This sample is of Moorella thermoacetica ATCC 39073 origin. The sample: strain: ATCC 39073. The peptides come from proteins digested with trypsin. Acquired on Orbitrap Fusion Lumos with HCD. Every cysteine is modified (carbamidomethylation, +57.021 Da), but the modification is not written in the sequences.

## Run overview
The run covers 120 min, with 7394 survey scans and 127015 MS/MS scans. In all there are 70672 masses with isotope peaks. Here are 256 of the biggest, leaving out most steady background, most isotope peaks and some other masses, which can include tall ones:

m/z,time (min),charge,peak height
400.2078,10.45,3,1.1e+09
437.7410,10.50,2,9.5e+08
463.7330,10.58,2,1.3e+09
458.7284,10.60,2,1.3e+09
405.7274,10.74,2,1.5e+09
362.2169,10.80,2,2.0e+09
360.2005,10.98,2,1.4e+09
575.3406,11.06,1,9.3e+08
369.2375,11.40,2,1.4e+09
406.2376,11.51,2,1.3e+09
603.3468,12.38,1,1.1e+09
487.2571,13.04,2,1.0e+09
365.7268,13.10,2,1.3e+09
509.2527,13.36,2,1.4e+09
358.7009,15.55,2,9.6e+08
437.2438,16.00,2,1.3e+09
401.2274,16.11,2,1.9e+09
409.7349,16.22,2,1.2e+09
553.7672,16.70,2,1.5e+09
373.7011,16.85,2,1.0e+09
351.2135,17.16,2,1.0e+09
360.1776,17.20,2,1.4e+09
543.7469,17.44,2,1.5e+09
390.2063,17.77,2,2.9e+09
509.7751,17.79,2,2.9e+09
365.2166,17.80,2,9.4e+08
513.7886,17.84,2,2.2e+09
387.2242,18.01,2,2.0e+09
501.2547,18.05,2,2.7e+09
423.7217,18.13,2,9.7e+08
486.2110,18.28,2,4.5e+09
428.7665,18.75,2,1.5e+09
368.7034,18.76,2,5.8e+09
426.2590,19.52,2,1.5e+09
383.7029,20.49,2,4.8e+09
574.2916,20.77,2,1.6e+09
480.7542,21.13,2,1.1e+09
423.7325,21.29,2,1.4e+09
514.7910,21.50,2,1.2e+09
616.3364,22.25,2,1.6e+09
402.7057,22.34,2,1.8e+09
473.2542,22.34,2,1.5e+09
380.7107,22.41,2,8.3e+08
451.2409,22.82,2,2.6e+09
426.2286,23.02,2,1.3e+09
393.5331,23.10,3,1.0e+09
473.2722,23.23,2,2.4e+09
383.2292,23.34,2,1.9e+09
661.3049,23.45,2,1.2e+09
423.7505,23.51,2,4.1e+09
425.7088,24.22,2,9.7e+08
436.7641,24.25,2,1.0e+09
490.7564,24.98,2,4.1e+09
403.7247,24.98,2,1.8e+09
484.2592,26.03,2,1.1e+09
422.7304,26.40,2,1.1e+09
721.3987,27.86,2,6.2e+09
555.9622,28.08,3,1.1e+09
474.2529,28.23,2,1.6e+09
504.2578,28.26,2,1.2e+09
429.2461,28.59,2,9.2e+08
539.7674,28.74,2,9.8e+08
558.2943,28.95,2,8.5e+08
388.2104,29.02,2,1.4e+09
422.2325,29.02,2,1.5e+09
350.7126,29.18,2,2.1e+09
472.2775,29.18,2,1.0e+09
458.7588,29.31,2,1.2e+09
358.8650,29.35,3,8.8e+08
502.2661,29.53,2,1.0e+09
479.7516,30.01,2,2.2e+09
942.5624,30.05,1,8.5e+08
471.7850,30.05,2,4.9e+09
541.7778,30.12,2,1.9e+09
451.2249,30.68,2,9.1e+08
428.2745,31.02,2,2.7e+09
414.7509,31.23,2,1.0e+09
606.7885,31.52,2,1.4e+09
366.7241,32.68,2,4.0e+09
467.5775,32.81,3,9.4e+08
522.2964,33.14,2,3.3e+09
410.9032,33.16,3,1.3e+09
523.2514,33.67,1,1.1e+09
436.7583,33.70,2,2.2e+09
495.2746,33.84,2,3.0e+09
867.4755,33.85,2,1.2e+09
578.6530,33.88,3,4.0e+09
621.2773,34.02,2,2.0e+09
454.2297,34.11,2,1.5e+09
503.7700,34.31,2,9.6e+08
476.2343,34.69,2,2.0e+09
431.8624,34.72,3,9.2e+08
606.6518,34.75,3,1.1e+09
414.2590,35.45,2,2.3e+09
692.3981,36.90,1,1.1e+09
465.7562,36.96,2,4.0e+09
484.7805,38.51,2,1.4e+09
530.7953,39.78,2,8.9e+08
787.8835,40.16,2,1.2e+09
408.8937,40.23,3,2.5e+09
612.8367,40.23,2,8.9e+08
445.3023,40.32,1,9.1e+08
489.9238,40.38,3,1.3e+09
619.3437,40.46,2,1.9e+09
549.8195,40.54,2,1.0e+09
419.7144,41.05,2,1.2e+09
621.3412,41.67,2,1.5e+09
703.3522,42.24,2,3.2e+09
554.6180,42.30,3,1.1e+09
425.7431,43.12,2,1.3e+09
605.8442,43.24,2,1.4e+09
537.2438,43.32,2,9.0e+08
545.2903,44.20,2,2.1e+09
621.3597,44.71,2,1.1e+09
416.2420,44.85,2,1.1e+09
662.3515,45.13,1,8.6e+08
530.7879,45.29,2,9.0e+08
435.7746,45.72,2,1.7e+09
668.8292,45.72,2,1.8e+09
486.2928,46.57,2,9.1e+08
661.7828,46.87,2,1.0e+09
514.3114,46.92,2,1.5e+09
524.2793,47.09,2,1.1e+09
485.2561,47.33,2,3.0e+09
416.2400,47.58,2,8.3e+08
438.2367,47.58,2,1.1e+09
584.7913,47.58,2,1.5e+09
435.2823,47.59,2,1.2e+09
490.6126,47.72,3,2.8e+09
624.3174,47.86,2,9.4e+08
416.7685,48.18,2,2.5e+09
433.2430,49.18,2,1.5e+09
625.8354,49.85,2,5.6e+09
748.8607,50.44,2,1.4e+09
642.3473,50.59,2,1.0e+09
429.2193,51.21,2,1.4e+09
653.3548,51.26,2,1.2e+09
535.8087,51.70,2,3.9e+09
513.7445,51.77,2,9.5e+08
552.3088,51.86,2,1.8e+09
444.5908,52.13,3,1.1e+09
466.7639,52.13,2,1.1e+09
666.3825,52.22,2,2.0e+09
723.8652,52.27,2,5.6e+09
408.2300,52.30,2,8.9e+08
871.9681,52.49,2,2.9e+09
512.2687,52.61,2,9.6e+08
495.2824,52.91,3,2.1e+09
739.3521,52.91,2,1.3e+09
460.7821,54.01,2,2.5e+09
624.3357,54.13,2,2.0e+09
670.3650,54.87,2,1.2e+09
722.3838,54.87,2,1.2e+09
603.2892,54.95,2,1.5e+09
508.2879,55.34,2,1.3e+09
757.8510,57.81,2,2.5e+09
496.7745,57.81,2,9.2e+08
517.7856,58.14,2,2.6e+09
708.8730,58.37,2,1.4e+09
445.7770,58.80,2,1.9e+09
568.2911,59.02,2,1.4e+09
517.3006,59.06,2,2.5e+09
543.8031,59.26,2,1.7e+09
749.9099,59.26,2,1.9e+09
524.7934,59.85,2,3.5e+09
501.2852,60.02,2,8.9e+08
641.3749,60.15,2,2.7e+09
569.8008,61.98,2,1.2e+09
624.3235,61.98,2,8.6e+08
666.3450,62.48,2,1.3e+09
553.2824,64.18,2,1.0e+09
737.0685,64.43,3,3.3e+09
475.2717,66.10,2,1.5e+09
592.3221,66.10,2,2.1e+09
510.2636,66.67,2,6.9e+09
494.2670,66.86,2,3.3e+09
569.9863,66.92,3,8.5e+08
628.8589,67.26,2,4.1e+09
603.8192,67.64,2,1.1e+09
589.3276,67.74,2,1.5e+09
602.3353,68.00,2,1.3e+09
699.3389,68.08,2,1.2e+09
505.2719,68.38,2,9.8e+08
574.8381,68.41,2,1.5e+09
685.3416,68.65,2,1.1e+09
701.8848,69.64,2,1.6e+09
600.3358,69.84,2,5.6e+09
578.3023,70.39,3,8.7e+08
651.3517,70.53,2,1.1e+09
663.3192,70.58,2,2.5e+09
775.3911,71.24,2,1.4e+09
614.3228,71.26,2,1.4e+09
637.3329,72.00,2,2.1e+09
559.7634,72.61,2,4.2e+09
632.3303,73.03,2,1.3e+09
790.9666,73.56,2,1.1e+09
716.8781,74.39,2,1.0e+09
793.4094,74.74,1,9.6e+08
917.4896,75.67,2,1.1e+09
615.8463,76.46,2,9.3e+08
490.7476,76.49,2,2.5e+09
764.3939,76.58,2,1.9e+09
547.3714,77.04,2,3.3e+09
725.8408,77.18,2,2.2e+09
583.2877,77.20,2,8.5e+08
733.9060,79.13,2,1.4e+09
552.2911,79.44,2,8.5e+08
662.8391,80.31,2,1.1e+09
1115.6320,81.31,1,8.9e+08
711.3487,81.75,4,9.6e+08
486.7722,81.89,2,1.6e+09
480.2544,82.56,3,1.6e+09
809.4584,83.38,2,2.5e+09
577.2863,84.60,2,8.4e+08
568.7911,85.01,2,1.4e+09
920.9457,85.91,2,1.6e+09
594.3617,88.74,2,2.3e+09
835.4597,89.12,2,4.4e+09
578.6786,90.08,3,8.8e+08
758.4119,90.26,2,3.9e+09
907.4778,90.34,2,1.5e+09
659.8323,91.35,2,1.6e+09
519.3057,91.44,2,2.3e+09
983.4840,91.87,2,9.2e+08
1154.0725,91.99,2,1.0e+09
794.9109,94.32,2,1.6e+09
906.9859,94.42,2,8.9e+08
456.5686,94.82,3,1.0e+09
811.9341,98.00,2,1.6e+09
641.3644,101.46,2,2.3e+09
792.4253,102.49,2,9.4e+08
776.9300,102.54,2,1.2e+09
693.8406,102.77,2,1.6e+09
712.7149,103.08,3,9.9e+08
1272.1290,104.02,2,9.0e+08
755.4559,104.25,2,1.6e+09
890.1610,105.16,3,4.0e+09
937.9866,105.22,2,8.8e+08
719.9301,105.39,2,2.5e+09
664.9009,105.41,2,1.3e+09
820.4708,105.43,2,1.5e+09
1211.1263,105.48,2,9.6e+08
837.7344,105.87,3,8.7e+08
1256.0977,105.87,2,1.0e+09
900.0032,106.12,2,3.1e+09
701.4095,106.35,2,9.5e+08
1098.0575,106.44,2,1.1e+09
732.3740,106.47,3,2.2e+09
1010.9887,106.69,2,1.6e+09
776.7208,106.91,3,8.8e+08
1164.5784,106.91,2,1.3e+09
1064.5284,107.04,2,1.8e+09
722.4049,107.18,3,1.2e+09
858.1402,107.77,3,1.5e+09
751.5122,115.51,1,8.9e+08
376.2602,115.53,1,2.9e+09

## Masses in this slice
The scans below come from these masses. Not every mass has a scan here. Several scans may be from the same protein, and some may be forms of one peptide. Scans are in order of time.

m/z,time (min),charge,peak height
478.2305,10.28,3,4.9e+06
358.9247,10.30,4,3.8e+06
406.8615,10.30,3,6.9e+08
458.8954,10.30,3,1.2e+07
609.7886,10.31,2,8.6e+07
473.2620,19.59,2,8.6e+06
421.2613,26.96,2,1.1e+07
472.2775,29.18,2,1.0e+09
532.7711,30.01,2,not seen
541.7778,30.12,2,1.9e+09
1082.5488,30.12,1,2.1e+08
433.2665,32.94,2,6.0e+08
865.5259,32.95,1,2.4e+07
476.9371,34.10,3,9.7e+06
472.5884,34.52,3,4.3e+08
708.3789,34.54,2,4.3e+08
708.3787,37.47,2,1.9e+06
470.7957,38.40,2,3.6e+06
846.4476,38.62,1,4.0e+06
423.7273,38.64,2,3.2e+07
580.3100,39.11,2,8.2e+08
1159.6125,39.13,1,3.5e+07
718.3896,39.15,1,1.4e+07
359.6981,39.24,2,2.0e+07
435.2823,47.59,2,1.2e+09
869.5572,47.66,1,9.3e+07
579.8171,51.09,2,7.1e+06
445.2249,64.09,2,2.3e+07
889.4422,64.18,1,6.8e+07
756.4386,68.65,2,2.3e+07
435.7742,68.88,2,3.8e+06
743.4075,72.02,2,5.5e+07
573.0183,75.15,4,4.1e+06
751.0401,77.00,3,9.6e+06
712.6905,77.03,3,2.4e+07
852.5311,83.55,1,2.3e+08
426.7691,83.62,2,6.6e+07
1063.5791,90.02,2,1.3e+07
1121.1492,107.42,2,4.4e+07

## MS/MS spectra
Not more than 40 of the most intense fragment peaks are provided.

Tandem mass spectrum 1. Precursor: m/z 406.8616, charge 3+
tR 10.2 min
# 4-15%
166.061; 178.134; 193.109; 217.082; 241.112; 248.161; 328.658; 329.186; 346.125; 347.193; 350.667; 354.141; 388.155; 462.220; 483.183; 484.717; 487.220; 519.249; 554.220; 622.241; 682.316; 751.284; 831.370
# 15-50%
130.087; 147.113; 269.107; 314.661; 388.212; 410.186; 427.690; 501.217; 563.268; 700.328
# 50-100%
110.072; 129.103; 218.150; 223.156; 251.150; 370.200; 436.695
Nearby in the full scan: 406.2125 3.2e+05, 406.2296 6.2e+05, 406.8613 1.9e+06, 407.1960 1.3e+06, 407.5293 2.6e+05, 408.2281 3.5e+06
Matched peaks: Imm-H (110.072), a2 (223.156), y1-H2O (129.103), b3-H2O (370.200), b2 (251.150), y2 (218.150), b7++ (436.695), y1-NH3 (130.087), y1 (147.113), y5 (563.268), int(HM) (269.107), b3 (388.212), b8++ (501.217), b7-H2O++ (427.690), y6 (700.328), int(TD) (217.082), y3-H2O (329.186), y7 (831.370), int(TDE) (346.125), b4 (519.249), y4 (462.220), int(HTDE) (483.183), b5++ (328.658), y8++ (484.717), int(HTD) (354.141), int(HM-CO) (241.112), y3 (347.193), y6++ (350.667), y6-H2O (682.316)
Sequences that fit:
- HIHMHTDEAK (99%)
From: Phosphate propanoyltransferase (Moth_1181, Q2RJ94)

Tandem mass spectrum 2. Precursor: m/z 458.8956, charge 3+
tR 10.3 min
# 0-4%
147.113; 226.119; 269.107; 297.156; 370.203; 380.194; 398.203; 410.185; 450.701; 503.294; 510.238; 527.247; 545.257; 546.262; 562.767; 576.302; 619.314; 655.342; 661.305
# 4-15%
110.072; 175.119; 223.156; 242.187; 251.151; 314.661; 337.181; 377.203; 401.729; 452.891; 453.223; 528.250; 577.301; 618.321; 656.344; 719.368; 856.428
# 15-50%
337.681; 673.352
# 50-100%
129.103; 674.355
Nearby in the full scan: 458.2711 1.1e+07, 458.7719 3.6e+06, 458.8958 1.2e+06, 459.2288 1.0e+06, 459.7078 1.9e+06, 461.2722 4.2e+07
Relative to scan 1, this peptide measures about 156.10 Da heavier. Shared peaks include that scan's b2. Shifted by that mass, divided by the ion's charge: scan 1's y3 to 503.294 (y4 here), y4 to 618.321 (y5 here), y5 to 719.368 (y6 here), y6 to 856.428 (y7 here), y8++ to 562.767 (y9++ here).
Matched peaks: Imm-H (110.072), y6 (719.368), a2 (223.156), y1 (175.119), y5 (618.321), b2 (251.151), y7 (856.428), p-NH3+++ (453.223), p-H2O+++ (452.891), y9++ (562.767), b3-H2O (370.203), y4 (503.294), y10++ (619.314)
Sequences that fit:
- HIHMHTDEAKR (99%)
From: Phosphate propanoyltransferase (Moth_1181, Q2RJ94)

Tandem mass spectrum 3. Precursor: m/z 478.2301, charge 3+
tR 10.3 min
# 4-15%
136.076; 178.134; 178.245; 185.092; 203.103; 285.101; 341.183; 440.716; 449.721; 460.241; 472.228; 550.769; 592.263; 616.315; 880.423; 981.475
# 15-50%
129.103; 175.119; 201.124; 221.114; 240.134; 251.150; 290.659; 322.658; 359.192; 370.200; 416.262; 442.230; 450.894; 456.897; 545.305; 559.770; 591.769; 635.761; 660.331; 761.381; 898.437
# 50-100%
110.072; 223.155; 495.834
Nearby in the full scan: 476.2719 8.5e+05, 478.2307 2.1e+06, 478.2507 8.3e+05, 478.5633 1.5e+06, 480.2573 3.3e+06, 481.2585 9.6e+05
Compared with scan 2, the neutral mass is about 58.00 Da heavier. Shared peaks include that scan's b2 and y1. Shifted by that mass, divided by the ion's charge: scan 2's y9++ to 591.769.
Matched peaks: Imm-H (110.072), a2 (223.155), b2 (251.150), y5 (660.331), y6 (761.381), y4 (545.305), y9-CH4SO++ (559.770), p-CH4SO+++ (456.897), y7 (898.437), y1 (175.119), b3-H2O (370.200), y3 (416.262), y9++ (591.769), y8-CH4SO (981.475), y7-H2O++ (440.716), p-H2O+++ (472.228), int(HM[Oxidation]) (285.101), y7++ (449.721), y7-H2O (880.423)
Sequences that fit:
- HIHM[Oxidation]HTDEAK[Acetyl]R (90%)
From: Phosphate propanoyltransferase (Moth_1181, Q2RJ94)

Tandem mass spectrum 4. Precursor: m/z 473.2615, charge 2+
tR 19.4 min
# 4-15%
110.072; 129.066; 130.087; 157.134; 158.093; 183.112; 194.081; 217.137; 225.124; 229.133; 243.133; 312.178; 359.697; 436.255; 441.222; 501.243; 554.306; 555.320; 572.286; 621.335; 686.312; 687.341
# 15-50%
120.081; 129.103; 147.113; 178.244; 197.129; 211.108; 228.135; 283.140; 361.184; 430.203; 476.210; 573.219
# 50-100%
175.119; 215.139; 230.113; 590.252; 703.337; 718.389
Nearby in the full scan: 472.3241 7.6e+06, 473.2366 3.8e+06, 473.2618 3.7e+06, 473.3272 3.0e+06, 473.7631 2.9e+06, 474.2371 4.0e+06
Matched peaks: y7 (718.389), b2 (228.135), b2-NH3 (211.108), int(QPG) (283.140), Imm-F (120.081), y1-H2O (129.103), y1 (147.113), int(PGQFA) (501.243), y7++ (359.697), y6 (621.335), y4 (436.255), y1-NH3 (130.087), int(PGQFAA) (572.286)
Sequences that fit:
- VQPGQFAAK (98%)
From: Phosphate propanoyltransferase (Moth_1181, Q2RJ94)

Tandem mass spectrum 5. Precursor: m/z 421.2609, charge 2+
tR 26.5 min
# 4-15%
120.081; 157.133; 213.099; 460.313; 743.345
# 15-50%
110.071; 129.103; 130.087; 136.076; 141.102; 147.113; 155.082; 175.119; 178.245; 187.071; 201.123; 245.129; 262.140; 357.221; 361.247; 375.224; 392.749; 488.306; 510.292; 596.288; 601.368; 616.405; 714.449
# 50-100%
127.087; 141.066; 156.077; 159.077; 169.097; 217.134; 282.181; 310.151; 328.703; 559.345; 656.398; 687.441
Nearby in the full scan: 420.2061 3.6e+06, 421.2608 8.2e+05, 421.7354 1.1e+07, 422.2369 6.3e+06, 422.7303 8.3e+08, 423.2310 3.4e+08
Matched peaks: y7 (687.441), a2 (127.087), y1 (147.113), y1-H2O (129.103), b2 (155.082), y6 (616.405), y1-NH3 (130.087), y3 (361.247), y8++ (392.749), y4 (460.313)
Sequences that fit:
- GPAGVVTLK (99%)
From: Phosphate propanoyltransferase (Moth_1181, Q2RJ94)

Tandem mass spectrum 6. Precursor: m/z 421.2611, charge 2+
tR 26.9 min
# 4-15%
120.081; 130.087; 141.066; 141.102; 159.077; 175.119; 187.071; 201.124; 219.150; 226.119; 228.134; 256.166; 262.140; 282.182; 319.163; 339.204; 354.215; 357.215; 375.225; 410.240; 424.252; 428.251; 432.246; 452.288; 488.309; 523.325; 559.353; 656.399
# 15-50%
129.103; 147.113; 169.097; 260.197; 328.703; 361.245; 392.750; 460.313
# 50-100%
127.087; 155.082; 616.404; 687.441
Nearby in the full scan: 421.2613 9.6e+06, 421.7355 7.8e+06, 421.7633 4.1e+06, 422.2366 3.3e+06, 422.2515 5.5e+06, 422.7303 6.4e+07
The same precursor as scan 5 and at about the same time. Recurring here: that scan's b2, y1, y3, y4, y6, y7 and y8++.
Matched peaks: y7 (687.441), a2 (127.087), y6 (616.404), b2 (155.082), y3 (361.245), y1 (147.113), y8++ (392.750), y1-H2O (129.103), y4 (460.313), y2 (260.197), int(PA) (169.097), y1-NH3 (130.087), b3 (226.119), int(PA-CO) (141.102), int(GVVT) (357.215), int(AGV) (228.134), int(VT) (201.124), int(GVV) (256.166)
Sequences that fit:
- GPAGVVTLK (99%)
From: Phosphate propanoyltransferase (Moth_1181, Q2RJ94)

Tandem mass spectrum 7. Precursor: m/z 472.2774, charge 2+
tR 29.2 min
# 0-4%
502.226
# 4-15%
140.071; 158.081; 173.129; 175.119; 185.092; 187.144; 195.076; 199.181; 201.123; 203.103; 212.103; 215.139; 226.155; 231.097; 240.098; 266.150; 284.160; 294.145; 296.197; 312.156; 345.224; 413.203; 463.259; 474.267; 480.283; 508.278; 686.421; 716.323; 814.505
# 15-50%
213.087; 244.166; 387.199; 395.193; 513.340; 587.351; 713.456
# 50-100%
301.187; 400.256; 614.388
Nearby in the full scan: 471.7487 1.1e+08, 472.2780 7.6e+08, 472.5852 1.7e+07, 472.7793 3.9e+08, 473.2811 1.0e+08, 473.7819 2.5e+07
Matched peaks: y6 (614.388), y3 (301.187), y4 (400.256), y7 (713.456), y5 (513.340), y2 (244.166), b2-H2O (213.087), b4-H2O (413.203), int(TV-CO) (173.129), a2 (203.103), int(TI-CO) (187.144), int(TV) (201.123), y2-H2O (226.155), b3-H2O (312.156), int(TI) (215.139), b2 (231.097), y8 (814.505), y3-NH3 (284.160)
Sequences that fit:
- ETVTIVGPK (50%)
- ETVTLVGPK (50%)
From: Phosphate propanoyltransferase (Moth_1181, Q2RJ94)
Probable second peptide in the scan: QEVLEAVR/2 at m/z 472.26, with y1 (175.119), y3 (345.224), y4 (474.267), y5 (587.351), y6 (686.421)

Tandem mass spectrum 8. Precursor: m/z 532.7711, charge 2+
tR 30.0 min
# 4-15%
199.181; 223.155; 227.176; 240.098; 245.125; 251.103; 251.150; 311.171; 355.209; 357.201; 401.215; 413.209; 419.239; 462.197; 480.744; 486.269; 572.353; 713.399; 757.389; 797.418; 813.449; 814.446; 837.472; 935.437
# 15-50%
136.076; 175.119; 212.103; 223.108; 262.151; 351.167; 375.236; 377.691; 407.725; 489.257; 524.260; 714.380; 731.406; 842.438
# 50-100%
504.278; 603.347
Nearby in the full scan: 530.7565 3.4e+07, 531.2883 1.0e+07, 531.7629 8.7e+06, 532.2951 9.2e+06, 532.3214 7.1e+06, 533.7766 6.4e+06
Matched peaks: y5 (603.347), y4 (504.278), Imm-Y (136.076), a2 (223.108), y3 (375.236), y6 (731.406), y6-NH3 (714.380), y1 (175.119), int(T[Dehydrated]Q) (212.103), y8++ (489.257), y2 (262.151), p-NH3++ (524.260), y7++ (407.725), y7 (814.446), y4-H2O (486.269), y6-H2O++ (357.201), y2-NH3 (245.125), y8-NH3++ (480.744), b4 (462.197), y7-NH3 (797.418), int(T[Dehydrated]QV) (311.171), y6-H2O (713.399), b2 (251.103)
Sequences that fit:
- SYT[Dehydrated]QVEISR (90%)
From: Phosphate propanoyltransferase (Moth_1181, Q2RJ94)

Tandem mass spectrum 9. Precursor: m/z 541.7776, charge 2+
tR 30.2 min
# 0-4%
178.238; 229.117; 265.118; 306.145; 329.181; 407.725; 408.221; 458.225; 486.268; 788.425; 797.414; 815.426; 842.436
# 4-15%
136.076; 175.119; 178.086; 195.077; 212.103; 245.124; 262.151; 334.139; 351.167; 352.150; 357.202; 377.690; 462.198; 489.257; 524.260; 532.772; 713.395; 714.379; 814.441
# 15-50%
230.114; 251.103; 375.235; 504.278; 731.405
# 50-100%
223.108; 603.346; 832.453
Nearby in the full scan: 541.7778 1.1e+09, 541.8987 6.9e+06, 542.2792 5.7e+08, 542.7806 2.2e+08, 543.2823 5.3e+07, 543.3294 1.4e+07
Relative to scan 8, the neutral mass is about 18.01 Da heavier. The peaks in common include scan 8's b2, y1, y2, y3, y4, y5 and y6. Moved by the same mass: scan 8's y7 to 832.453.
Matched peaks: a2 (223.108), y7 (832.453), y5 (603.346), y4 (504.278), y6 (731.405), b2 (251.103), int(TQ) (230.114), y3 (375.235), Imm-Y (136.076), y6-NH3 (714.379), y2 (262.151), y1 (175.119), y6-H2O++ (357.202), y6-H2O (713.395), int(TQ-H2O) (212.103), b3-H2O (334.139), b3 (352.150), p-H2O++ (532.772), y7-H2O (814.441), y8-H2O++ (489.257), y2-NH3 (245.124), b4-H2O (462.198), y4-H2O (486.268), y7-H2O++ (407.725), int(TQV) (329.181), y7-NH3++ (408.221), int(VE) (229.117), int(YT) (265.118), int(TQVE) (458.225), y7-NH3 (815.426)
Sequences that fit:
- SYTQVEISR (99%)
From: Phosphate propanoyltransferase (Moth_1181, Q2RJ94)

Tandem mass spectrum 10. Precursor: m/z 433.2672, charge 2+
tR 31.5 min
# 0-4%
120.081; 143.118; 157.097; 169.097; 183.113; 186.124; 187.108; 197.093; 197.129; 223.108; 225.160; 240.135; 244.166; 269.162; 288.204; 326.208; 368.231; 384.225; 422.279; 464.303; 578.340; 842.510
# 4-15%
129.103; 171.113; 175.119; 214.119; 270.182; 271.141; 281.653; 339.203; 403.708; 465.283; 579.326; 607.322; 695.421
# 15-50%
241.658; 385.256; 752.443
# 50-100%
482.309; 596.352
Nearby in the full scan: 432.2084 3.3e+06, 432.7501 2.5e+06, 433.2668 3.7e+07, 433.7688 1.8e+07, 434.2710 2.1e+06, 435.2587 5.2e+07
Matched peaks: y4 (482.309), y5 (596.352), y7 (752.443), y4++ (241.658), y3 (385.256), b2 (171.113), y6 (695.421), y4-NH3 (465.283), y1 (175.119), y5-NH3 (579.326), int(VN) (214.119), int(GV-CO) (129.103), b3 (270.182), int(GVN) (271.141), a2 (143.118), y3-NH3 (368.231), b4 (384.225), int(GV) (157.097), y2 (288.204), int(VN-CO) (186.124)
Sequences that fit:
- LGVNPPIR (99%)
From: Phosphate propanoyltransferase (Moth_1181, Q2RJ94)

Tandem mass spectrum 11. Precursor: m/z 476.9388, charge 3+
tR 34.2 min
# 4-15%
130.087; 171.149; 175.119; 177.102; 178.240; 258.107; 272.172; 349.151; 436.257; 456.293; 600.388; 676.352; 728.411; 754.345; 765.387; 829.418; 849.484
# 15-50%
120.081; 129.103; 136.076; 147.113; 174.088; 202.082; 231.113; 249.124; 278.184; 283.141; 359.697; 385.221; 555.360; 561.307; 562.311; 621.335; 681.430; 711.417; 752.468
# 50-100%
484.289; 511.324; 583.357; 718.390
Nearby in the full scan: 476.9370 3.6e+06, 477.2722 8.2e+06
Against scan 4, this peptide measures about 483.29 Da heavier. Recurring here: that scan's y1, y4, y6, y7 and y7++. Shifted by that mass: that scan's b2 to 711.417 (b6 here).
Matched peaks: y7 (718.390), b5 (583.357), b4 (484.289), b3 (385.221), Imm-F (120.081), y1 (147.113), a5 (555.360), y1-H2O (129.103), int(QPG) (283.141), b6 (711.417), y6 (621.335), y7++ (359.697), y1-NH3 (130.087), y8-NH3 (829.418), y4 (436.257), a4 (456.293)
Sequences that fit:
- LRDVVQPGQFAAK (99%)
From: Phosphate propanoyltransferase (Moth_1181, Q2RJ94)

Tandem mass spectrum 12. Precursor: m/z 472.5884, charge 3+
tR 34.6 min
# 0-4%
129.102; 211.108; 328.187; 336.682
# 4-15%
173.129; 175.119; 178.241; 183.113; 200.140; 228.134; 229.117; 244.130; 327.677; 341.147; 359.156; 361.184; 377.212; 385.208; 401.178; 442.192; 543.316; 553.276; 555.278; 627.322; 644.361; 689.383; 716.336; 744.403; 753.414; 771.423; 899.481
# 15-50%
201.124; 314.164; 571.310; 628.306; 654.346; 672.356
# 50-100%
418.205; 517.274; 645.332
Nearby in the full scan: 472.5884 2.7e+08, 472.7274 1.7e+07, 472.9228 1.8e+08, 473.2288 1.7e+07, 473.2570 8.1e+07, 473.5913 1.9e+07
Matched peaks: y4 (418.205), y5 (517.274), y6 (645.332), b6-H2O (654.346), y6-NH3 (628.306), b6 (672.356), int(VT) (201.124), y6-H2O++ (314.164), b5 (571.310), y1 (175.119), int(VT-CO) (173.129), int(VT-H2O) (183.113), b3 (359.156), y4-NH3 (401.178), y3 (361.184), b7 (771.423), int(VQ) (228.134), y6-H2O (627.322), y7 (744.403), a5 (543.316), b7-H2O (753.414), b8 (899.481), a6 (644.361), b3-H2O (341.147), int(DL) (229.117), b2 (244.130), b6-H2O++ (327.677), b7-H2O++ (377.212), int(VQ-CO) (200.140), int(DLV) (328.187), b6++ (336.682)
Sequences that fit:
- DKDLVTVQVGGER (99%)
From: Phosphate propanoyltransferase (Moth_1181, Q2RJ94)

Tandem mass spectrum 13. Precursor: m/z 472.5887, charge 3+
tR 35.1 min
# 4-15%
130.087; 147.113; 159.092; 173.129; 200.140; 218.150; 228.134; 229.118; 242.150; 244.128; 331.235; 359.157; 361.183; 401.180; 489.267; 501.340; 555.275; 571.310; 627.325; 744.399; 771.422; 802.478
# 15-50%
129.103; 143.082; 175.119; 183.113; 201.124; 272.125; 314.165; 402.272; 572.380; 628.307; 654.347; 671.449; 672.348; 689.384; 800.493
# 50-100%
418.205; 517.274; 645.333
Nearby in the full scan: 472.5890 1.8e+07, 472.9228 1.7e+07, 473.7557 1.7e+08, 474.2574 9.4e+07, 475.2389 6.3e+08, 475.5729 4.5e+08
The same precursor as scan 12 and at about the same time. Shared peaks include that scan's b5, b7, y1, y3, y4, y5, y6 and y7.
Matched peaks: y4 (418.205), y5 (517.274), y6 (645.333), y6-NH3 (628.307), b6-H2O (654.347), y1 (175.119), int(VT) (201.124), int(VT-H2O) (183.113), y6-H2O++ (314.165), int(VT-CO) (173.129), b5 (571.310), y3 (361.183), b3 (359.157), int(VQ) (228.134), y4-NH3 (401.180), b7 (771.422), y7 (744.399), y6-H2O (627.325), int(DL) (229.118), b2 (244.128), int(VQ-CO) (200.140)
Sequences that fit:
- DKDLVTVQVGGER (99%)
From: Phosphate propanoyltransferase (Moth_1181, Q2RJ94)
Probable second peptide in the scan: AAEVAVALAK/2 at m/z 471.78, with b2 (143.082), y1 (147.113), y2 (218.150), b3 (272.125), y3 (331.235), y4 (402.272), y5 (501.340), y6 (572.380), y7 (671.449), y8 (800.493)

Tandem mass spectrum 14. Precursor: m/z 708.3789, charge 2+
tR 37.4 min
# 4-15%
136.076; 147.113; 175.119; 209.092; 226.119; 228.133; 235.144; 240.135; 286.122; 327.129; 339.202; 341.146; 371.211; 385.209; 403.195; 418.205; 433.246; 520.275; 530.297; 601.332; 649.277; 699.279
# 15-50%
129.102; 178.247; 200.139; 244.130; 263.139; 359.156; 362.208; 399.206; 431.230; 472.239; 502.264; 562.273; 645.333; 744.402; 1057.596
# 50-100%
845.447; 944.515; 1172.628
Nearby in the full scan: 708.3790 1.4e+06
Same neutral mass as scan 12, in a different charge state, but 3 min later. Recurring here: that scan's b2, b3, y1, y4, y6 and y7.
Matched peaks: y8 (845.447), y9 (944.515), y11 (1172.628), y10 (1057.596), b3 (359.156), y7 (744.402), y6 (645.333), b4 (472.239), int(VQ-CO) (200.139), b2 (244.130), y1 (175.119), b3-H2O (341.146), b2-H2O (226.119), int(VQ) (228.133), y4 (418.205)
Sequences that fit:
- DKDLVTVQVGGER (99%)
From: Phosphate propanoyltransferase (Moth_1181, Q2RJ94)

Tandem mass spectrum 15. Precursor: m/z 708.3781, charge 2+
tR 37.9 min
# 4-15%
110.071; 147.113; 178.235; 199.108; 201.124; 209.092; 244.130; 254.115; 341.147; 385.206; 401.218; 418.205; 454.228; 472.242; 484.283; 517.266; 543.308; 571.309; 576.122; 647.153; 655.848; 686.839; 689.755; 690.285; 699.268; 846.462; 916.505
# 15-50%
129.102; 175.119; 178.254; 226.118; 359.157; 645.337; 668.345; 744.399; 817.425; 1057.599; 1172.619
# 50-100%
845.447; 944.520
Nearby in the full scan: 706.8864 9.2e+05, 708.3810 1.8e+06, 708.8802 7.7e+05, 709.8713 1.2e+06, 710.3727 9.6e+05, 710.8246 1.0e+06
The same precursor as scan 14. The peaks in common include scan 14's y1, y4, y6, y7, y8, y9, y10 and y11.
Matched peaks: y8 (845.447), y9 (944.520), y11 (1172.619), y10 (1057.599), b3 (359.157), y7 (744.399), y6 (645.337), b2-H2O (226.118), y1 (175.119), b3-H2O (341.147), y4 (418.205), b4 (472.242), b5 (571.309), b2 (244.130), int(VT) (201.124), b4-H2O (454.228), y5 (517.266)
Sequences that fit:
- DKDLVTVQVGGER (99%)
From: Phosphate propanoyltransferase (Moth_1181, Q2RJ94)

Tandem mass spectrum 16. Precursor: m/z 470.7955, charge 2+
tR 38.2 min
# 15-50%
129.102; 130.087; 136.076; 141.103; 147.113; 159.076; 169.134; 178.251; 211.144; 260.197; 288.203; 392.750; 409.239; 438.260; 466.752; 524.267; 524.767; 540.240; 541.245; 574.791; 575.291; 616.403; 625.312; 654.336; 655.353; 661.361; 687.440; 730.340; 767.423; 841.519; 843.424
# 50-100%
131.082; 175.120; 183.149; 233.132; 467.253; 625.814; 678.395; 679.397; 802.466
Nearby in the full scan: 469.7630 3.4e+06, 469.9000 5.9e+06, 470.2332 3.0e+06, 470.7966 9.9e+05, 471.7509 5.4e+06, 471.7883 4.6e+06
Against scan 6, the neutral mass is about 99.07 Da heavier. Recurring here: scan 6's y1, y2, y6, y7 and y8++.
Matched peaks: y8++ (392.750), a2 (129.102), y7 (687.440), y6 (616.403), y1 (147.113), y9 (841.519), y1-NH3 (130.087), y2 (260.197)
Sequences that fit:
- VGPAGVVTLK (99%)
From: Phosphate propanoyltransferase (Moth_1181, Q2RJ94)

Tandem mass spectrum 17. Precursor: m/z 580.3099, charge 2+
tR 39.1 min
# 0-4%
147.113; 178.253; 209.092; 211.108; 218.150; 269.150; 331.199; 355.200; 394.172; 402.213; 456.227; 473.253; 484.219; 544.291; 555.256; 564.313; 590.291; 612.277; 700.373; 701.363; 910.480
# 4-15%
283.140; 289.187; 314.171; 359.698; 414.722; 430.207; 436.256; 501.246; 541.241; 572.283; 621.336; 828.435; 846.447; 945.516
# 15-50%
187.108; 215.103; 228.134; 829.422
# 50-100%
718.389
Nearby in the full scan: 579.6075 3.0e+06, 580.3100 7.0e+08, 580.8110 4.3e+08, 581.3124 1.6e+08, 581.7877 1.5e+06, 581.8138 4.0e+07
Relative to scan 4, the neutral mass is about 214.10 Da heavier. Recurring here: scan 4's y1, y4, y6, y7 and y7++.
Matched peaks: y7 (718.389), a2 (187.108), b2 (215.103), y8-NH3 (829.422), int(VQ) (228.134), b3 (314.171), int(QPG) (283.140), y4 (436.256), y6 (621.336), int(PGQFA) (501.246), y9 (945.516), int(PGQFAA) (572.283), y7++ (359.698), int(PGQF) (430.207), y8 (846.447), y3 (289.187), y2 (218.150), y1 (147.113), y5 (564.313), y7-NH3 (701.363)
Sequences that fit:
- DVVQPGQFAAK (99%)
From: Phosphate propanoyltransferase (Moth_1181, Q2RJ94)

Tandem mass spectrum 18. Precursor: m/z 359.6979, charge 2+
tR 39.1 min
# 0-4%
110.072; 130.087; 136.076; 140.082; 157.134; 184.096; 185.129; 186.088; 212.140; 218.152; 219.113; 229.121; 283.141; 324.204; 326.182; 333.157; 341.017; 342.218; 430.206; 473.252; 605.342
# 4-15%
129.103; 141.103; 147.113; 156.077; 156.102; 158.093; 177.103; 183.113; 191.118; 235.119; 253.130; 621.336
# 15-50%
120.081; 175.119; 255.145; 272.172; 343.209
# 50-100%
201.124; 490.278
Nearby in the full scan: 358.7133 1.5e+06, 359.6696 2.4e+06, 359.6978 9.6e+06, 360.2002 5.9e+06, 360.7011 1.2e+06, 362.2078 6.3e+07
Relative to scan 17, the neutral mass is about 441.22 Da lighter. Shared peaks include that scan's y1, y2 and y6.
Matched peaks: y2-NH3 (201.124), a3 (255.145), Imm-F (120.081), y6 (621.336), y1-H2O (129.103), int(GQ-CO) (158.093), y1 (147.113), int(FA-CO) (191.118), y1-NH3 (130.087), int(FA) (219.113), b3 (283.141), y2 (218.152), b4 (430.206), int(GQ) (186.088), int(GQF) (333.157)
Sequences that fit:
- PGQFAAK (95%)
From: Phosphate propanoyltransferase (Moth_1181, Q2RJ94)

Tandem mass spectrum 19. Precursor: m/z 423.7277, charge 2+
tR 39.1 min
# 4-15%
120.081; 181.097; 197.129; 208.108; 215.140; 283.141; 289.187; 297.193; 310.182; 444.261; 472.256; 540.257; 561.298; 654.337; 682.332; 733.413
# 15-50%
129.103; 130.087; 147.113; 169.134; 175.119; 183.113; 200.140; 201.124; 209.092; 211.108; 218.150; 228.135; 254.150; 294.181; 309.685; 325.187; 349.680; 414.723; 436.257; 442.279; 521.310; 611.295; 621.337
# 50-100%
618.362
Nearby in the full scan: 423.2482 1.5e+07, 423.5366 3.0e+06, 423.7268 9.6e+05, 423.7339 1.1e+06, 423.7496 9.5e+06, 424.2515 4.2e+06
Compared with scan 4, this peptide measures about 99.07 Da lighter. Recurring here: that scan's y1, y4 and y6.
Matched peaks: y1 (147.113), y1-H2O (129.103), p-H2O++ (414.723), b2-NH3 (209.092), y2-NH3 (201.124), y1-NH3 (130.087), y6 (621.337), y4 (436.257), b6-H2O (611.295), y2 (218.150), y2-H2O (200.140), Imm-F (120.081), y3 (289.187), b5-H2O (540.257), b7-H2O (682.332), b2-H2O (208.108), b3 (283.141)
Sequences that fit:
- QPGQFAAK (99%)
From: Phosphate propanoyltransferase (Moth_1181, Q2RJ94)

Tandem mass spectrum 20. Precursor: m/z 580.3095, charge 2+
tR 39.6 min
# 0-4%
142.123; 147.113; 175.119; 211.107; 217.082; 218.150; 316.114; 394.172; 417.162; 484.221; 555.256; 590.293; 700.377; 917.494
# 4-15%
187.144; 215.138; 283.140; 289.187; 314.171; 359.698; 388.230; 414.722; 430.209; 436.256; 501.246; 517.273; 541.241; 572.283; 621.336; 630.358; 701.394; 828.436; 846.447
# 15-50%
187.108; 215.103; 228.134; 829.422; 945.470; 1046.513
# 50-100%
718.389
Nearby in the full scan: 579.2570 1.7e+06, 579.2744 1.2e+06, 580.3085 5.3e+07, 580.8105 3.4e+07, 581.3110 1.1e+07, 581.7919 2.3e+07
The same precursor as scan 17 and at about the same time. Recurring here: scan 17's y1, y2, y3, y4, y6, y7, y7++ and y8.
Matched peaks: y7 (718.389), a2 (187.108), b2 (215.103), y8-NH3 (829.422), int(VQ) (228.134), b3 (314.171), int(QPG) (283.140), y4 (436.256), y6 (621.336), int(PGQFA) (501.246), int(PGQFAA) (572.283), y7++ (359.698), int(PGQF) (430.209), y3 (289.187), y8 (846.447), y2 (218.150), y1 (147.113)
Sequences that fit:
- DVVQPGQFAAK (99%)
From: Phosphate propanoyltransferase (Moth_1181, Q2RJ94)
Probable second peptide in the scan: ITDEALEAAAR/2 at m/z 580.30, with y1 (175.119), b2 (215.138), y4 (388.230), y5 (517.273), y6 (630.358), y7 (701.394), y9 (945.470), y10 (1046.513)

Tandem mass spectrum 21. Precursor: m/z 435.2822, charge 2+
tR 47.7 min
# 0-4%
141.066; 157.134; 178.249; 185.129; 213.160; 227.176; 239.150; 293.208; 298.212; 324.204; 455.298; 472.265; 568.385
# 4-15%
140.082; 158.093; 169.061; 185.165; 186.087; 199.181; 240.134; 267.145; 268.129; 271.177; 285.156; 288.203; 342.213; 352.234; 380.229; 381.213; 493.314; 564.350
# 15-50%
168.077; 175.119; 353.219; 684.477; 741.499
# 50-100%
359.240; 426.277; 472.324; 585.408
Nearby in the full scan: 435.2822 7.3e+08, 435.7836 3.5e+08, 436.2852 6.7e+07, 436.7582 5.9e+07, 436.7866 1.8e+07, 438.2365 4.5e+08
Matched peaks: y4 (472.324), p-H2O++ (426.277), y5 (585.408), y3 (359.240), y6 (684.477), b2-H2O (168.077), y1 (175.119), y7 (741.499), b3-H2O (267.145), b3 (285.156), b2 (186.087), b3-NH3 (268.129), b4-NH3 (381.213), y2-NH3 (271.177), y3-NH3 (342.213), y2 (288.203), int(II-CO) (199.181), b4-H2O (380.229), b6-H2O (564.350), a2 (158.093), b2-NH3 (169.061), int(VI-CO) (185.165), b5-H2O (493.314), y4-NH3 (455.298), int(IA) (185.129), int(IIA) (298.212), int(II) (227.176), int(IA-CO) (157.134), int(VI) (213.160), y5-NH3 (568.385), y5++ (293.208)
Sequences that fit:
- QGVIIALR (99%)
From: Phosphate propanoyltransferase (Moth_1181, Q2RJ94)

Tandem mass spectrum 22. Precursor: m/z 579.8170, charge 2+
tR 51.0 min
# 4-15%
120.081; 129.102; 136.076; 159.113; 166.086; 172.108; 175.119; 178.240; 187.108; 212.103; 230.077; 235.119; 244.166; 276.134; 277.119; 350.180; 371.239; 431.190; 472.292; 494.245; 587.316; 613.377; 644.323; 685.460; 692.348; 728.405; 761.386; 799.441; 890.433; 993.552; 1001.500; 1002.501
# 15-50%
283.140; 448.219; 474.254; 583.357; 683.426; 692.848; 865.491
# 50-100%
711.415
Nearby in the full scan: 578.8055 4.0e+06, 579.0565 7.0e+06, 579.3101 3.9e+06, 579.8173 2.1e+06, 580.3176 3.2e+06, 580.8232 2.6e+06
Against scan 11, the neutral mass is about 270.18 Da lighter. Shared peaks include that scan's b5 and b6. Moved by the same mass: scan 11's y4 to 166.086 (y1 here), y7 to 448.219 (y4 here).
Matched peaks: b6 (711.415), int(QPG) (283.140), y4 (448.219), b5 (583.357), b8 (865.491), y4-NH3 (431.190), b9 (993.552), y2-H2O (276.134), y2-NH3 (277.119), Imm-F (120.081), y1 (166.086)
Sequences that fit:
- LRDVVQPGQF (75%)
From: Phosphate propanoyltransferase (Moth_1181, Q2RJ94), if the peptide is right

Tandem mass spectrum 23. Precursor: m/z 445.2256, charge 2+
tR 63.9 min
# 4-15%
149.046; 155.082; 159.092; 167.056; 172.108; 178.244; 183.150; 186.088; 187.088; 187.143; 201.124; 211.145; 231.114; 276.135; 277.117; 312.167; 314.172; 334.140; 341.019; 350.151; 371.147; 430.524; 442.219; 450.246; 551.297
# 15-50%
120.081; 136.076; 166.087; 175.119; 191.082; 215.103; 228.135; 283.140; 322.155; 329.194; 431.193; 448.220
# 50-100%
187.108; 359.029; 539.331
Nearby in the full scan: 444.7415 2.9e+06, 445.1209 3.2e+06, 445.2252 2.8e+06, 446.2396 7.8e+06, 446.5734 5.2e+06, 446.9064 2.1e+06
Compared with scan 20, this peptide measures about 270.17 Da lighter. Shared peaks include that scan's b2 and b3. Moved by the same mass: that scan's y4 to 166.087 (y1 here), y7 to 448.220 (y4 here).
Matched peaks: a2 (187.108), int(QPG) (283.140), b2 (215.103), y1 (166.087), y4 (448.220), Imm-F (120.081), y4-NH3 (431.193), b3 (314.172), y2-NH3 (277.117), y2-H2O (276.135), y3-NH3 (334.140)
Sequences that fit:
- DVVQPGQF (95%)
From: Phosphate propanoyltransferase (Moth_1181, Q2RJ94)

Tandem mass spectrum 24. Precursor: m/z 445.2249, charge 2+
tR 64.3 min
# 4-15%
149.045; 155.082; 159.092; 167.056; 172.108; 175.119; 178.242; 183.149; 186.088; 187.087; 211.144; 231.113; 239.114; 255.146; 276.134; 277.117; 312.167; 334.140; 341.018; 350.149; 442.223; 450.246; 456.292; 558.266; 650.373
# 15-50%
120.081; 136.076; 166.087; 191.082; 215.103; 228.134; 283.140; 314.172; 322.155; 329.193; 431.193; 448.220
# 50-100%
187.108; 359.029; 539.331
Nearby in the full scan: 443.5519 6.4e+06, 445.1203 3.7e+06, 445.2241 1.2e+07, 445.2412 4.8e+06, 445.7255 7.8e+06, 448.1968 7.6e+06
The same precursor as scan 23 and at about the same time. Shared peaks include scan 23's b2, b3, y1 and y4.
Matched peaks: a2 (187.108), b2 (215.103), int(QPG) (283.140), y1 (166.087), y4 (448.220), Imm-F (120.081), y4-NH3 (431.193), b3 (314.172), y2-NH3 (277.117), y2-H2O (276.134), y3-NH3 (334.140)
Sequences that fit:
- DVVQPGQF (95%)
From: Phosphate propanoyltransferase (Moth_1181, Q2RJ94)

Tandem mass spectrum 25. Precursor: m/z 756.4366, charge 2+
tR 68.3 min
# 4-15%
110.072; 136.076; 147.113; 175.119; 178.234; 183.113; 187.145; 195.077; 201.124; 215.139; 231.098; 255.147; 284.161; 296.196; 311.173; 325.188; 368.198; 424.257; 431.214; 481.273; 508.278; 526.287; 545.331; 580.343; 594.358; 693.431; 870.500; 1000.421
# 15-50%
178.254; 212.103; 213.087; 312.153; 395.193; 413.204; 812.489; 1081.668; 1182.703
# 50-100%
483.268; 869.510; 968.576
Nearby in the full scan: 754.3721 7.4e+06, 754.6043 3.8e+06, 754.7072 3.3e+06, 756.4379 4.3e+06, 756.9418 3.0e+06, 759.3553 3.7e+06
Matched peaks: y8 (869.510), y9 (968.576), b4-H2O (413.204), y7 (812.489), y10 (1081.668), y11 (1182.703), b3-H2O (312.153), b2-H2O (213.087), b5-H2O (526.287), y5 (545.331), int(GPK[Acetyl]) (325.188), y1 (147.113), int(VGPK[Acetyl]) (424.257), int(TI-CO) (187.145), int(TI) (215.139), b4 (431.214), b2 (231.098), int(TV) (201.124), int(TV-H2O) (183.113)
Sequences that fit:
- ETVTIVGPK[Acetyl]GVLEK (45%)
- ETVTLVGPK[Acetyl]GVLEK (45%)
From: Phosphate propanoyltransferase (Moth_1181, Q2RJ94)

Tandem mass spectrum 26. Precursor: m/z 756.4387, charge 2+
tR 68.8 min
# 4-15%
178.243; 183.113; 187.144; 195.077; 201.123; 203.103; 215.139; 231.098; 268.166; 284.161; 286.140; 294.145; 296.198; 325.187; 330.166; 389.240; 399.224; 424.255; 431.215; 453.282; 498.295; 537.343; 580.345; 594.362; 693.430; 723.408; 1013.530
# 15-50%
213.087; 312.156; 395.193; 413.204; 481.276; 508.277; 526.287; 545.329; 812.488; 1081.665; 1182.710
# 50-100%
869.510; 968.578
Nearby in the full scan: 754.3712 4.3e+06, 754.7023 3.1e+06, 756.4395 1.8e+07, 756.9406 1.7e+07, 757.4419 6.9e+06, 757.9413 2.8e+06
Matched peaks: y8 (869.510), y9 (968.578), b4-H2O (413.204), y7 (812.488), y11 (1182.710), b2-H2O (213.087), b3-H2O (312.156), y5 (545.329), y10 (1081.665), b5-H2O (526.287), b4 (431.215), int(GPK[Acetyl]) (325.187), int(VGPK[Acetyl]) (424.255), b2 (231.098), int(TV) (201.123), y3 (389.240), int(TI-CO) (187.144), int(TI) (215.139), b3 (330.166), int(TV-H2O) (183.113), int(PK[Acetyl]) (268.166), int(GVLE) (399.224), int(PK[Acetyl]GVL) (537.343), a2 (203.103)
Sequences that fit:
- ETVTIVGPK[Acetyl]GVLEK (45%)
- ETVTLVGPK[Acetyl]GVLEK (45%)
From: Phosphate propanoyltransferase (Moth_1181, Q2RJ94)

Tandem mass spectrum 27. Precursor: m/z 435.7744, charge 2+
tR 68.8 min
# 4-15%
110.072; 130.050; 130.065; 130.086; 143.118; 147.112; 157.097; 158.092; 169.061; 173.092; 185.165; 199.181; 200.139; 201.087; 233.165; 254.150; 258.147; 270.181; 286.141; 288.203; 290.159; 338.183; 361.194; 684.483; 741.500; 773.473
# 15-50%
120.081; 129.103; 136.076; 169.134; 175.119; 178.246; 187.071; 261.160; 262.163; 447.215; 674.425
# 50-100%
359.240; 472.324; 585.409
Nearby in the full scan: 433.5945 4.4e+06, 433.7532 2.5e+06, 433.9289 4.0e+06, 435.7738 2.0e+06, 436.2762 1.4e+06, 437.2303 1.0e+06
Against scan 21, this peptide measures about 0.98 Da heavier. Recurring here: that scan's y1, y2, y3, y4, y5, y6 and y7. Shifted by that mass: that scan's b2 to 187.071, b3 to 286.141.
Matched peaks: y5 (585.409), y4 (472.324), y3 (359.240), y1 (175.119), int(GV-CO) (129.103), b2 (187.071), y6 (684.483), b3 (286.141), y7 (741.500), a3 (258.147), b2-H2O (169.061), int(GV) (157.097), int(GVI) (270.181), y2 (288.203), y1-NH3 (158.092)
Sequences that fit:
- Q[Deamidated]GVIIALR (99%)
From: Phosphate propanoyltransferase (Moth_1181, Q2RJ94)

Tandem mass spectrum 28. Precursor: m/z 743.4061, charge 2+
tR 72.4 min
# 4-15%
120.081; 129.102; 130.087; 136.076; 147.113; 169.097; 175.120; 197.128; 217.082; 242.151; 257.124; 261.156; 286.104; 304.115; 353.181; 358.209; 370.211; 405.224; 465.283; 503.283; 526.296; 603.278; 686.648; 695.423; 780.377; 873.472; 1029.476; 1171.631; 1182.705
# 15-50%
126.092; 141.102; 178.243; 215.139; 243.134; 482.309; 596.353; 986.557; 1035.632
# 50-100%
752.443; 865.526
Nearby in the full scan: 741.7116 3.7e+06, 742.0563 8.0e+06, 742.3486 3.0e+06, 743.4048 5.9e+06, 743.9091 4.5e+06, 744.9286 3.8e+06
Compared with scan 10, the neutral mass is about 620.28 Da heavier. The peaks in common include that scan's y1, y4, y5, y6 and y7.
Matched peaks: y7 (752.443), y8 (865.526), y4 (482.309), y9 (1035.632), Imm-K(ac)-NH3 (126.092), y5 (596.353), y4-NH3 (465.283), y1 (175.120), y6 (695.423), b2 (217.082), b3 (304.115), b3-H2O (286.104), Imm-F (120.081), b5-H2O (603.278), y10 (1182.705)
Sequences that fit:
- TDSFK[Acetyl]LGVNPPIR (90%)
From: Phosphate propanoyltransferase (Moth_1181, Q2RJ94)

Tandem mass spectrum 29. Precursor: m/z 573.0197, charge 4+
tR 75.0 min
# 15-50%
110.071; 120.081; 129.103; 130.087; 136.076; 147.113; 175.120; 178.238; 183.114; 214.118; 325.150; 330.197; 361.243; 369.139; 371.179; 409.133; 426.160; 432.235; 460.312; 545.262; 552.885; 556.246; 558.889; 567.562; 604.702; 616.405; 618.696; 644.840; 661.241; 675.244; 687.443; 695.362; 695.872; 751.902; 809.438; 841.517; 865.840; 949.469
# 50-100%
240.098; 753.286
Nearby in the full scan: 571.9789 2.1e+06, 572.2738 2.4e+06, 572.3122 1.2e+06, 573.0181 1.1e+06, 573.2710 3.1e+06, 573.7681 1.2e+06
Matched peaks: b15++ (753.286), y6 (616.405), y7 (687.443), b13++ (675.244), y1-H2O (129.103), y4 (460.312), y1 (147.113), b18++ (865.840), b12++ (618.696), y1-NH3 (130.087), y3 (361.243), Imm-H (110.071), y9 (841.517)
Sequences that fit:
- DSGDHEGSPGCVLVGPAGVVTLK + a potassium ion in place of a proton (+37.956 Da) (site open) (40%)
From: Phosphate propanoyltransferase (Moth_1181, Q2RJ94), if the peptide is right

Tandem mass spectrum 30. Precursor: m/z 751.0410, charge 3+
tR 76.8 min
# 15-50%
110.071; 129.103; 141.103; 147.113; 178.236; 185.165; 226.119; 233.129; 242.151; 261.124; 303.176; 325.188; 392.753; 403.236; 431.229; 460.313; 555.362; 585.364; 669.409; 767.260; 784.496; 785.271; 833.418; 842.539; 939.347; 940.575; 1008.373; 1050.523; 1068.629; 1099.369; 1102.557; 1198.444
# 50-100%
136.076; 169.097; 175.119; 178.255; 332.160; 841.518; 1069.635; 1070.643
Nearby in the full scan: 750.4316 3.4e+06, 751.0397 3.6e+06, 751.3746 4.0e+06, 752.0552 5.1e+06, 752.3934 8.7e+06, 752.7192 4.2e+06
Against scan 16, this peptide measures about 1310.52 Da heavier. The peaks in common include scan 16's y1, y8++ and y9.
Matched peaks: y9 (841.518), y1-H2O (129.103), y8 (784.496), y10 (940.575), Imm-H (110.071), b12 (1198.444), b8-H2O (767.260), y1 (147.113), b11 (1099.369), int(GPA) (226.119), y8++ (392.753), b8 (785.271), y4 (460.313), b10 (939.347), int(VGPA) (325.188)
Sequences that fit:
- DSGDHEGSPGCVLVGPAGVVTLK (90%)
From: Phosphate propanoyltransferase (Moth_1181, Q2RJ94)
Probable second peptide in the scan: APYVPALTTPVEIK/2 at m/z 749.93, with b2 (169.097), b3 (332.160), b4 (431.229), y5 (585.364), y10 (1068.629)

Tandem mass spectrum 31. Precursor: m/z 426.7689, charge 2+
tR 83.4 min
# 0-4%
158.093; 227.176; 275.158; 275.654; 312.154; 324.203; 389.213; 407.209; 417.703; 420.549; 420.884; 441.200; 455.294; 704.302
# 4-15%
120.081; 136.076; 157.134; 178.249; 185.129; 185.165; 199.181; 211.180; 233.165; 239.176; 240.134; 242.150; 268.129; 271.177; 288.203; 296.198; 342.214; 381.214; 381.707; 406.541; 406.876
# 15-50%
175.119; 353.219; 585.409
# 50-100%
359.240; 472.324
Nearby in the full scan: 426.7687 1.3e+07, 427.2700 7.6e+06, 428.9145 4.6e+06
Relative to scan 21, the neutral mass is about 17.03 Da lighter. The peaks in common include that scan's y1, y2, y3, y4 and y5. Moved by the same mass: that scan's b3 to 268.129.
Matched peaks: y4 (472.324), y3 (359.240), a4 (353.219), y1 (175.119), y5 (585.409), b4 (381.214), y2 (288.203), a3 (240.134), int(II-CO) (199.181), y2-NH3 (271.177), y3-NH3 (342.214), int(IA-CO) (157.134), int(IA) (185.129), b3 (268.129), int(II) (227.176), y1-NH3 (158.093), y4-NH3 (455.294)
Sequences that fit:
- [Gln->pyro-Glu]-QGVIIALR (99%)
From: Phosphate propanoyltransferase (Moth_1181, Q2RJ94)

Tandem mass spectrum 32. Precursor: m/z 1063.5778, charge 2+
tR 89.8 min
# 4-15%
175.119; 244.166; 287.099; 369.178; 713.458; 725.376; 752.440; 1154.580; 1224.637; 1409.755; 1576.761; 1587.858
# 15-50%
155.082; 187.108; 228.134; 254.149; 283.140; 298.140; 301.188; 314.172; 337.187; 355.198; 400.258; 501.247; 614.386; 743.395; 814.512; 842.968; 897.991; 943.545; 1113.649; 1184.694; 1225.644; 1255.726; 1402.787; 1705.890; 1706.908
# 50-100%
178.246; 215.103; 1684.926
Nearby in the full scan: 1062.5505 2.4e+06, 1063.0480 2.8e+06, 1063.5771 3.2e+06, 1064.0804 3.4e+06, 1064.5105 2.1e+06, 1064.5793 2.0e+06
Matched peaks: y16 (1684.926), b2 (215.103), int(QPG) (283.140), y11 (1184.694), y12 (1255.726), a2 (187.108), y9 (943.545), int(PG) (155.082), y3 (301.188), y13 (1402.787), y16++ (842.968), int(VQ) (228.134), y4 (400.258), y10 (1113.649), b3 (314.172), int(VGP) (254.149), y8 (814.512), y6 (614.386), y17-H2O++ (897.991), int(PGQFA) (501.247), y2 (244.166), y15 (1587.858), y7 (713.458)
Sequences that fit:
- DVVQPGQFAAK[Acetyl]ETVTIVGPK (45%)
- DVVQPGQFAAK[Acetyl]ETVTLVGPK (45%)
From: Phosphate propanoyltransferase (Moth_1181, Q2RJ94)

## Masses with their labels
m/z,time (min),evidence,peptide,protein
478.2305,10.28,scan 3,HIHM[Oxidation]HTDEAK[Acetyl]R,Phosphate propanoyltransferase (Q2RJ94)
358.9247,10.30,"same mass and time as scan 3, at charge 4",HIHM[Oxidation]HTDEAK[Acetyl]R,Phosphate propanoyltransferase (Q2RJ94)
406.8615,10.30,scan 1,HIHMHTDEAK,Phosphate propanoyltransferase (Q2RJ94)
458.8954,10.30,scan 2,HIHMHTDEAKR,Phosphate propanoyltransferase (Q2RJ94)
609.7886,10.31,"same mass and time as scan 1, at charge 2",HIHMHTDEAK,Phosphate propanoyltransferase (Q2RJ94)
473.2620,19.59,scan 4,VQPGQFAAK,Phosphate propanoyltransferase (Q2RJ94)
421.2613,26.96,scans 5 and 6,GPAGVVTLK,Phosphate propanoyltransferase (Q2RJ94)
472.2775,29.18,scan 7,ETVTIVGPK (I or L uncertain),Phosphate propanoyltransferase (Q2RJ94)
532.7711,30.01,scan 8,SYT[Dehydrated]QVEISR,Phosphate propanoyltransferase (Q2RJ94)
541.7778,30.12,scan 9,SYTQVEISR,Phosphate propanoyltransferase (Q2RJ94)
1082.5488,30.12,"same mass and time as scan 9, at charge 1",SYTQVEISR,Phosphate propanoyltransferase (Q2RJ94)
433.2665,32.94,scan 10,LGVNPPIR,Phosphate propanoyltransferase (Q2RJ94)
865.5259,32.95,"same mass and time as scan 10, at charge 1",LGVNPPIR,Phosphate propanoyltransferase (Q2RJ94)
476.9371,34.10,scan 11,LRDVVQPGQFAAK,Phosphate propanoyltransferase (Q2RJ94)
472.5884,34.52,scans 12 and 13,DKDLVTVQVGGER,Phosphate propanoyltransferase (Q2RJ94)
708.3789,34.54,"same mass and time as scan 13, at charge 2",DKDLVTVQVGGER,Phosphate propanoyltransferase (Q2RJ94)
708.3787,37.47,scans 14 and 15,DKDLVTVQVGGER,Phosphate propanoyltransferase (Q2RJ94)
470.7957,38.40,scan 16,VGPAGVVTLK,Phosphate propanoyltransferase (Q2RJ94)
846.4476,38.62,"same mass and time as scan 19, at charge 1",QPGQFAAK,Phosphate propanoyltransferase (Q2RJ94)
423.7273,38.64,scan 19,QPGQFAAK,Phosphate propanoyltransferase (Q2RJ94)
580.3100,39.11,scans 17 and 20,DVVQPGQFAAK,Phosphate propanoyltransferase (Q2RJ94)
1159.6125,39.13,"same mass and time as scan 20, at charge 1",DVVQPGQFAAK,Phosphate propanoyltransferase (Q2RJ94)
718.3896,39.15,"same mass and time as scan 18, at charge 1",PGQFAAK,Phosphate propanoyltransferase (Q2RJ94)
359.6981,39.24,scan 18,PGQFAAK,Phosphate propanoyltransferase (Q2RJ94)
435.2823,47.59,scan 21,QGVIIALR,Phosphate propanoyltransferase (Q2RJ94)
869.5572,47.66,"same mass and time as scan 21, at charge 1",QGVIIALR,Phosphate propanoyltransferase (Q2RJ94)
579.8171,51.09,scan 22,LRDVVQPGQF (uncertain),"Phosphate propanoyltransferase (Q2RJ94), if the peptide is right"
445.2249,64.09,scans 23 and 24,DVVQPGQF,Phosphate propanoyltransferase (Q2RJ94)
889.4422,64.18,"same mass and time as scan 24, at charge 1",DVVQPGQF,Phosphate propanoyltransferase (Q2RJ94)
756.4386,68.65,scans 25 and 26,ETVTIVGPK[Acetyl]GVLEK (I or L uncertain),Phosphate propanoyltransferase (Q2RJ94)
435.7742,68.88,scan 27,Q[Deamidated]GVIIALR,Phosphate propanoyltransferase (Q2RJ94)
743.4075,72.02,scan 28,TDSFK[Acetyl]LGVNPPIR,Phosphate propanoyltransferase (Q2RJ94)
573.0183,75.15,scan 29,DSGDHEGSPGCVLVGPAGVVTLK + a potassium ion in place of a proton (+37.956 Da) (site open) (only a guess),"Phosphate propanoyltransferase (Q2RJ94), if the peptide is right"
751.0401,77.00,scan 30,DSGDHEGSPGCVLVGPAGVVTLK,Phosphate propanoyltransferase (Q2RJ94)
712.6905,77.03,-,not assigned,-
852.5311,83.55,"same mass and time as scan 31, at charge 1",[Gln->pyro-Glu]-QGVIIALR,Phosphate propanoyltransferase (Q2RJ94)
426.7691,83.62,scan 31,[Gln->pyro-Glu]-QGVIIALR,Phosphate propanoyltransferase (Q2RJ94)
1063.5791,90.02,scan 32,DVVQPGQFAAK[Acetyl]ETVTIVGPK (I or L uncertain),Phosphate propanoyltransferase (Q2RJ94)
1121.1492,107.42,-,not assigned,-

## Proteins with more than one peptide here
- Scans 1, 2, 3, 4, 5, 6, 7, 8, 9, 10, 11, 12, 13, 14, 15, 16, 17, 18, 19, 20, 21, 23, 24, 25, 26, 27, 28, 30, 31 and 32: 19 peptides of Phosphate propanoyltransferase (Moth_1181, Q2RJ94). These scans cover residues 37-63, 72-135 and 140-152 of its 204 residues. Scans 22 and 29 may belong here too.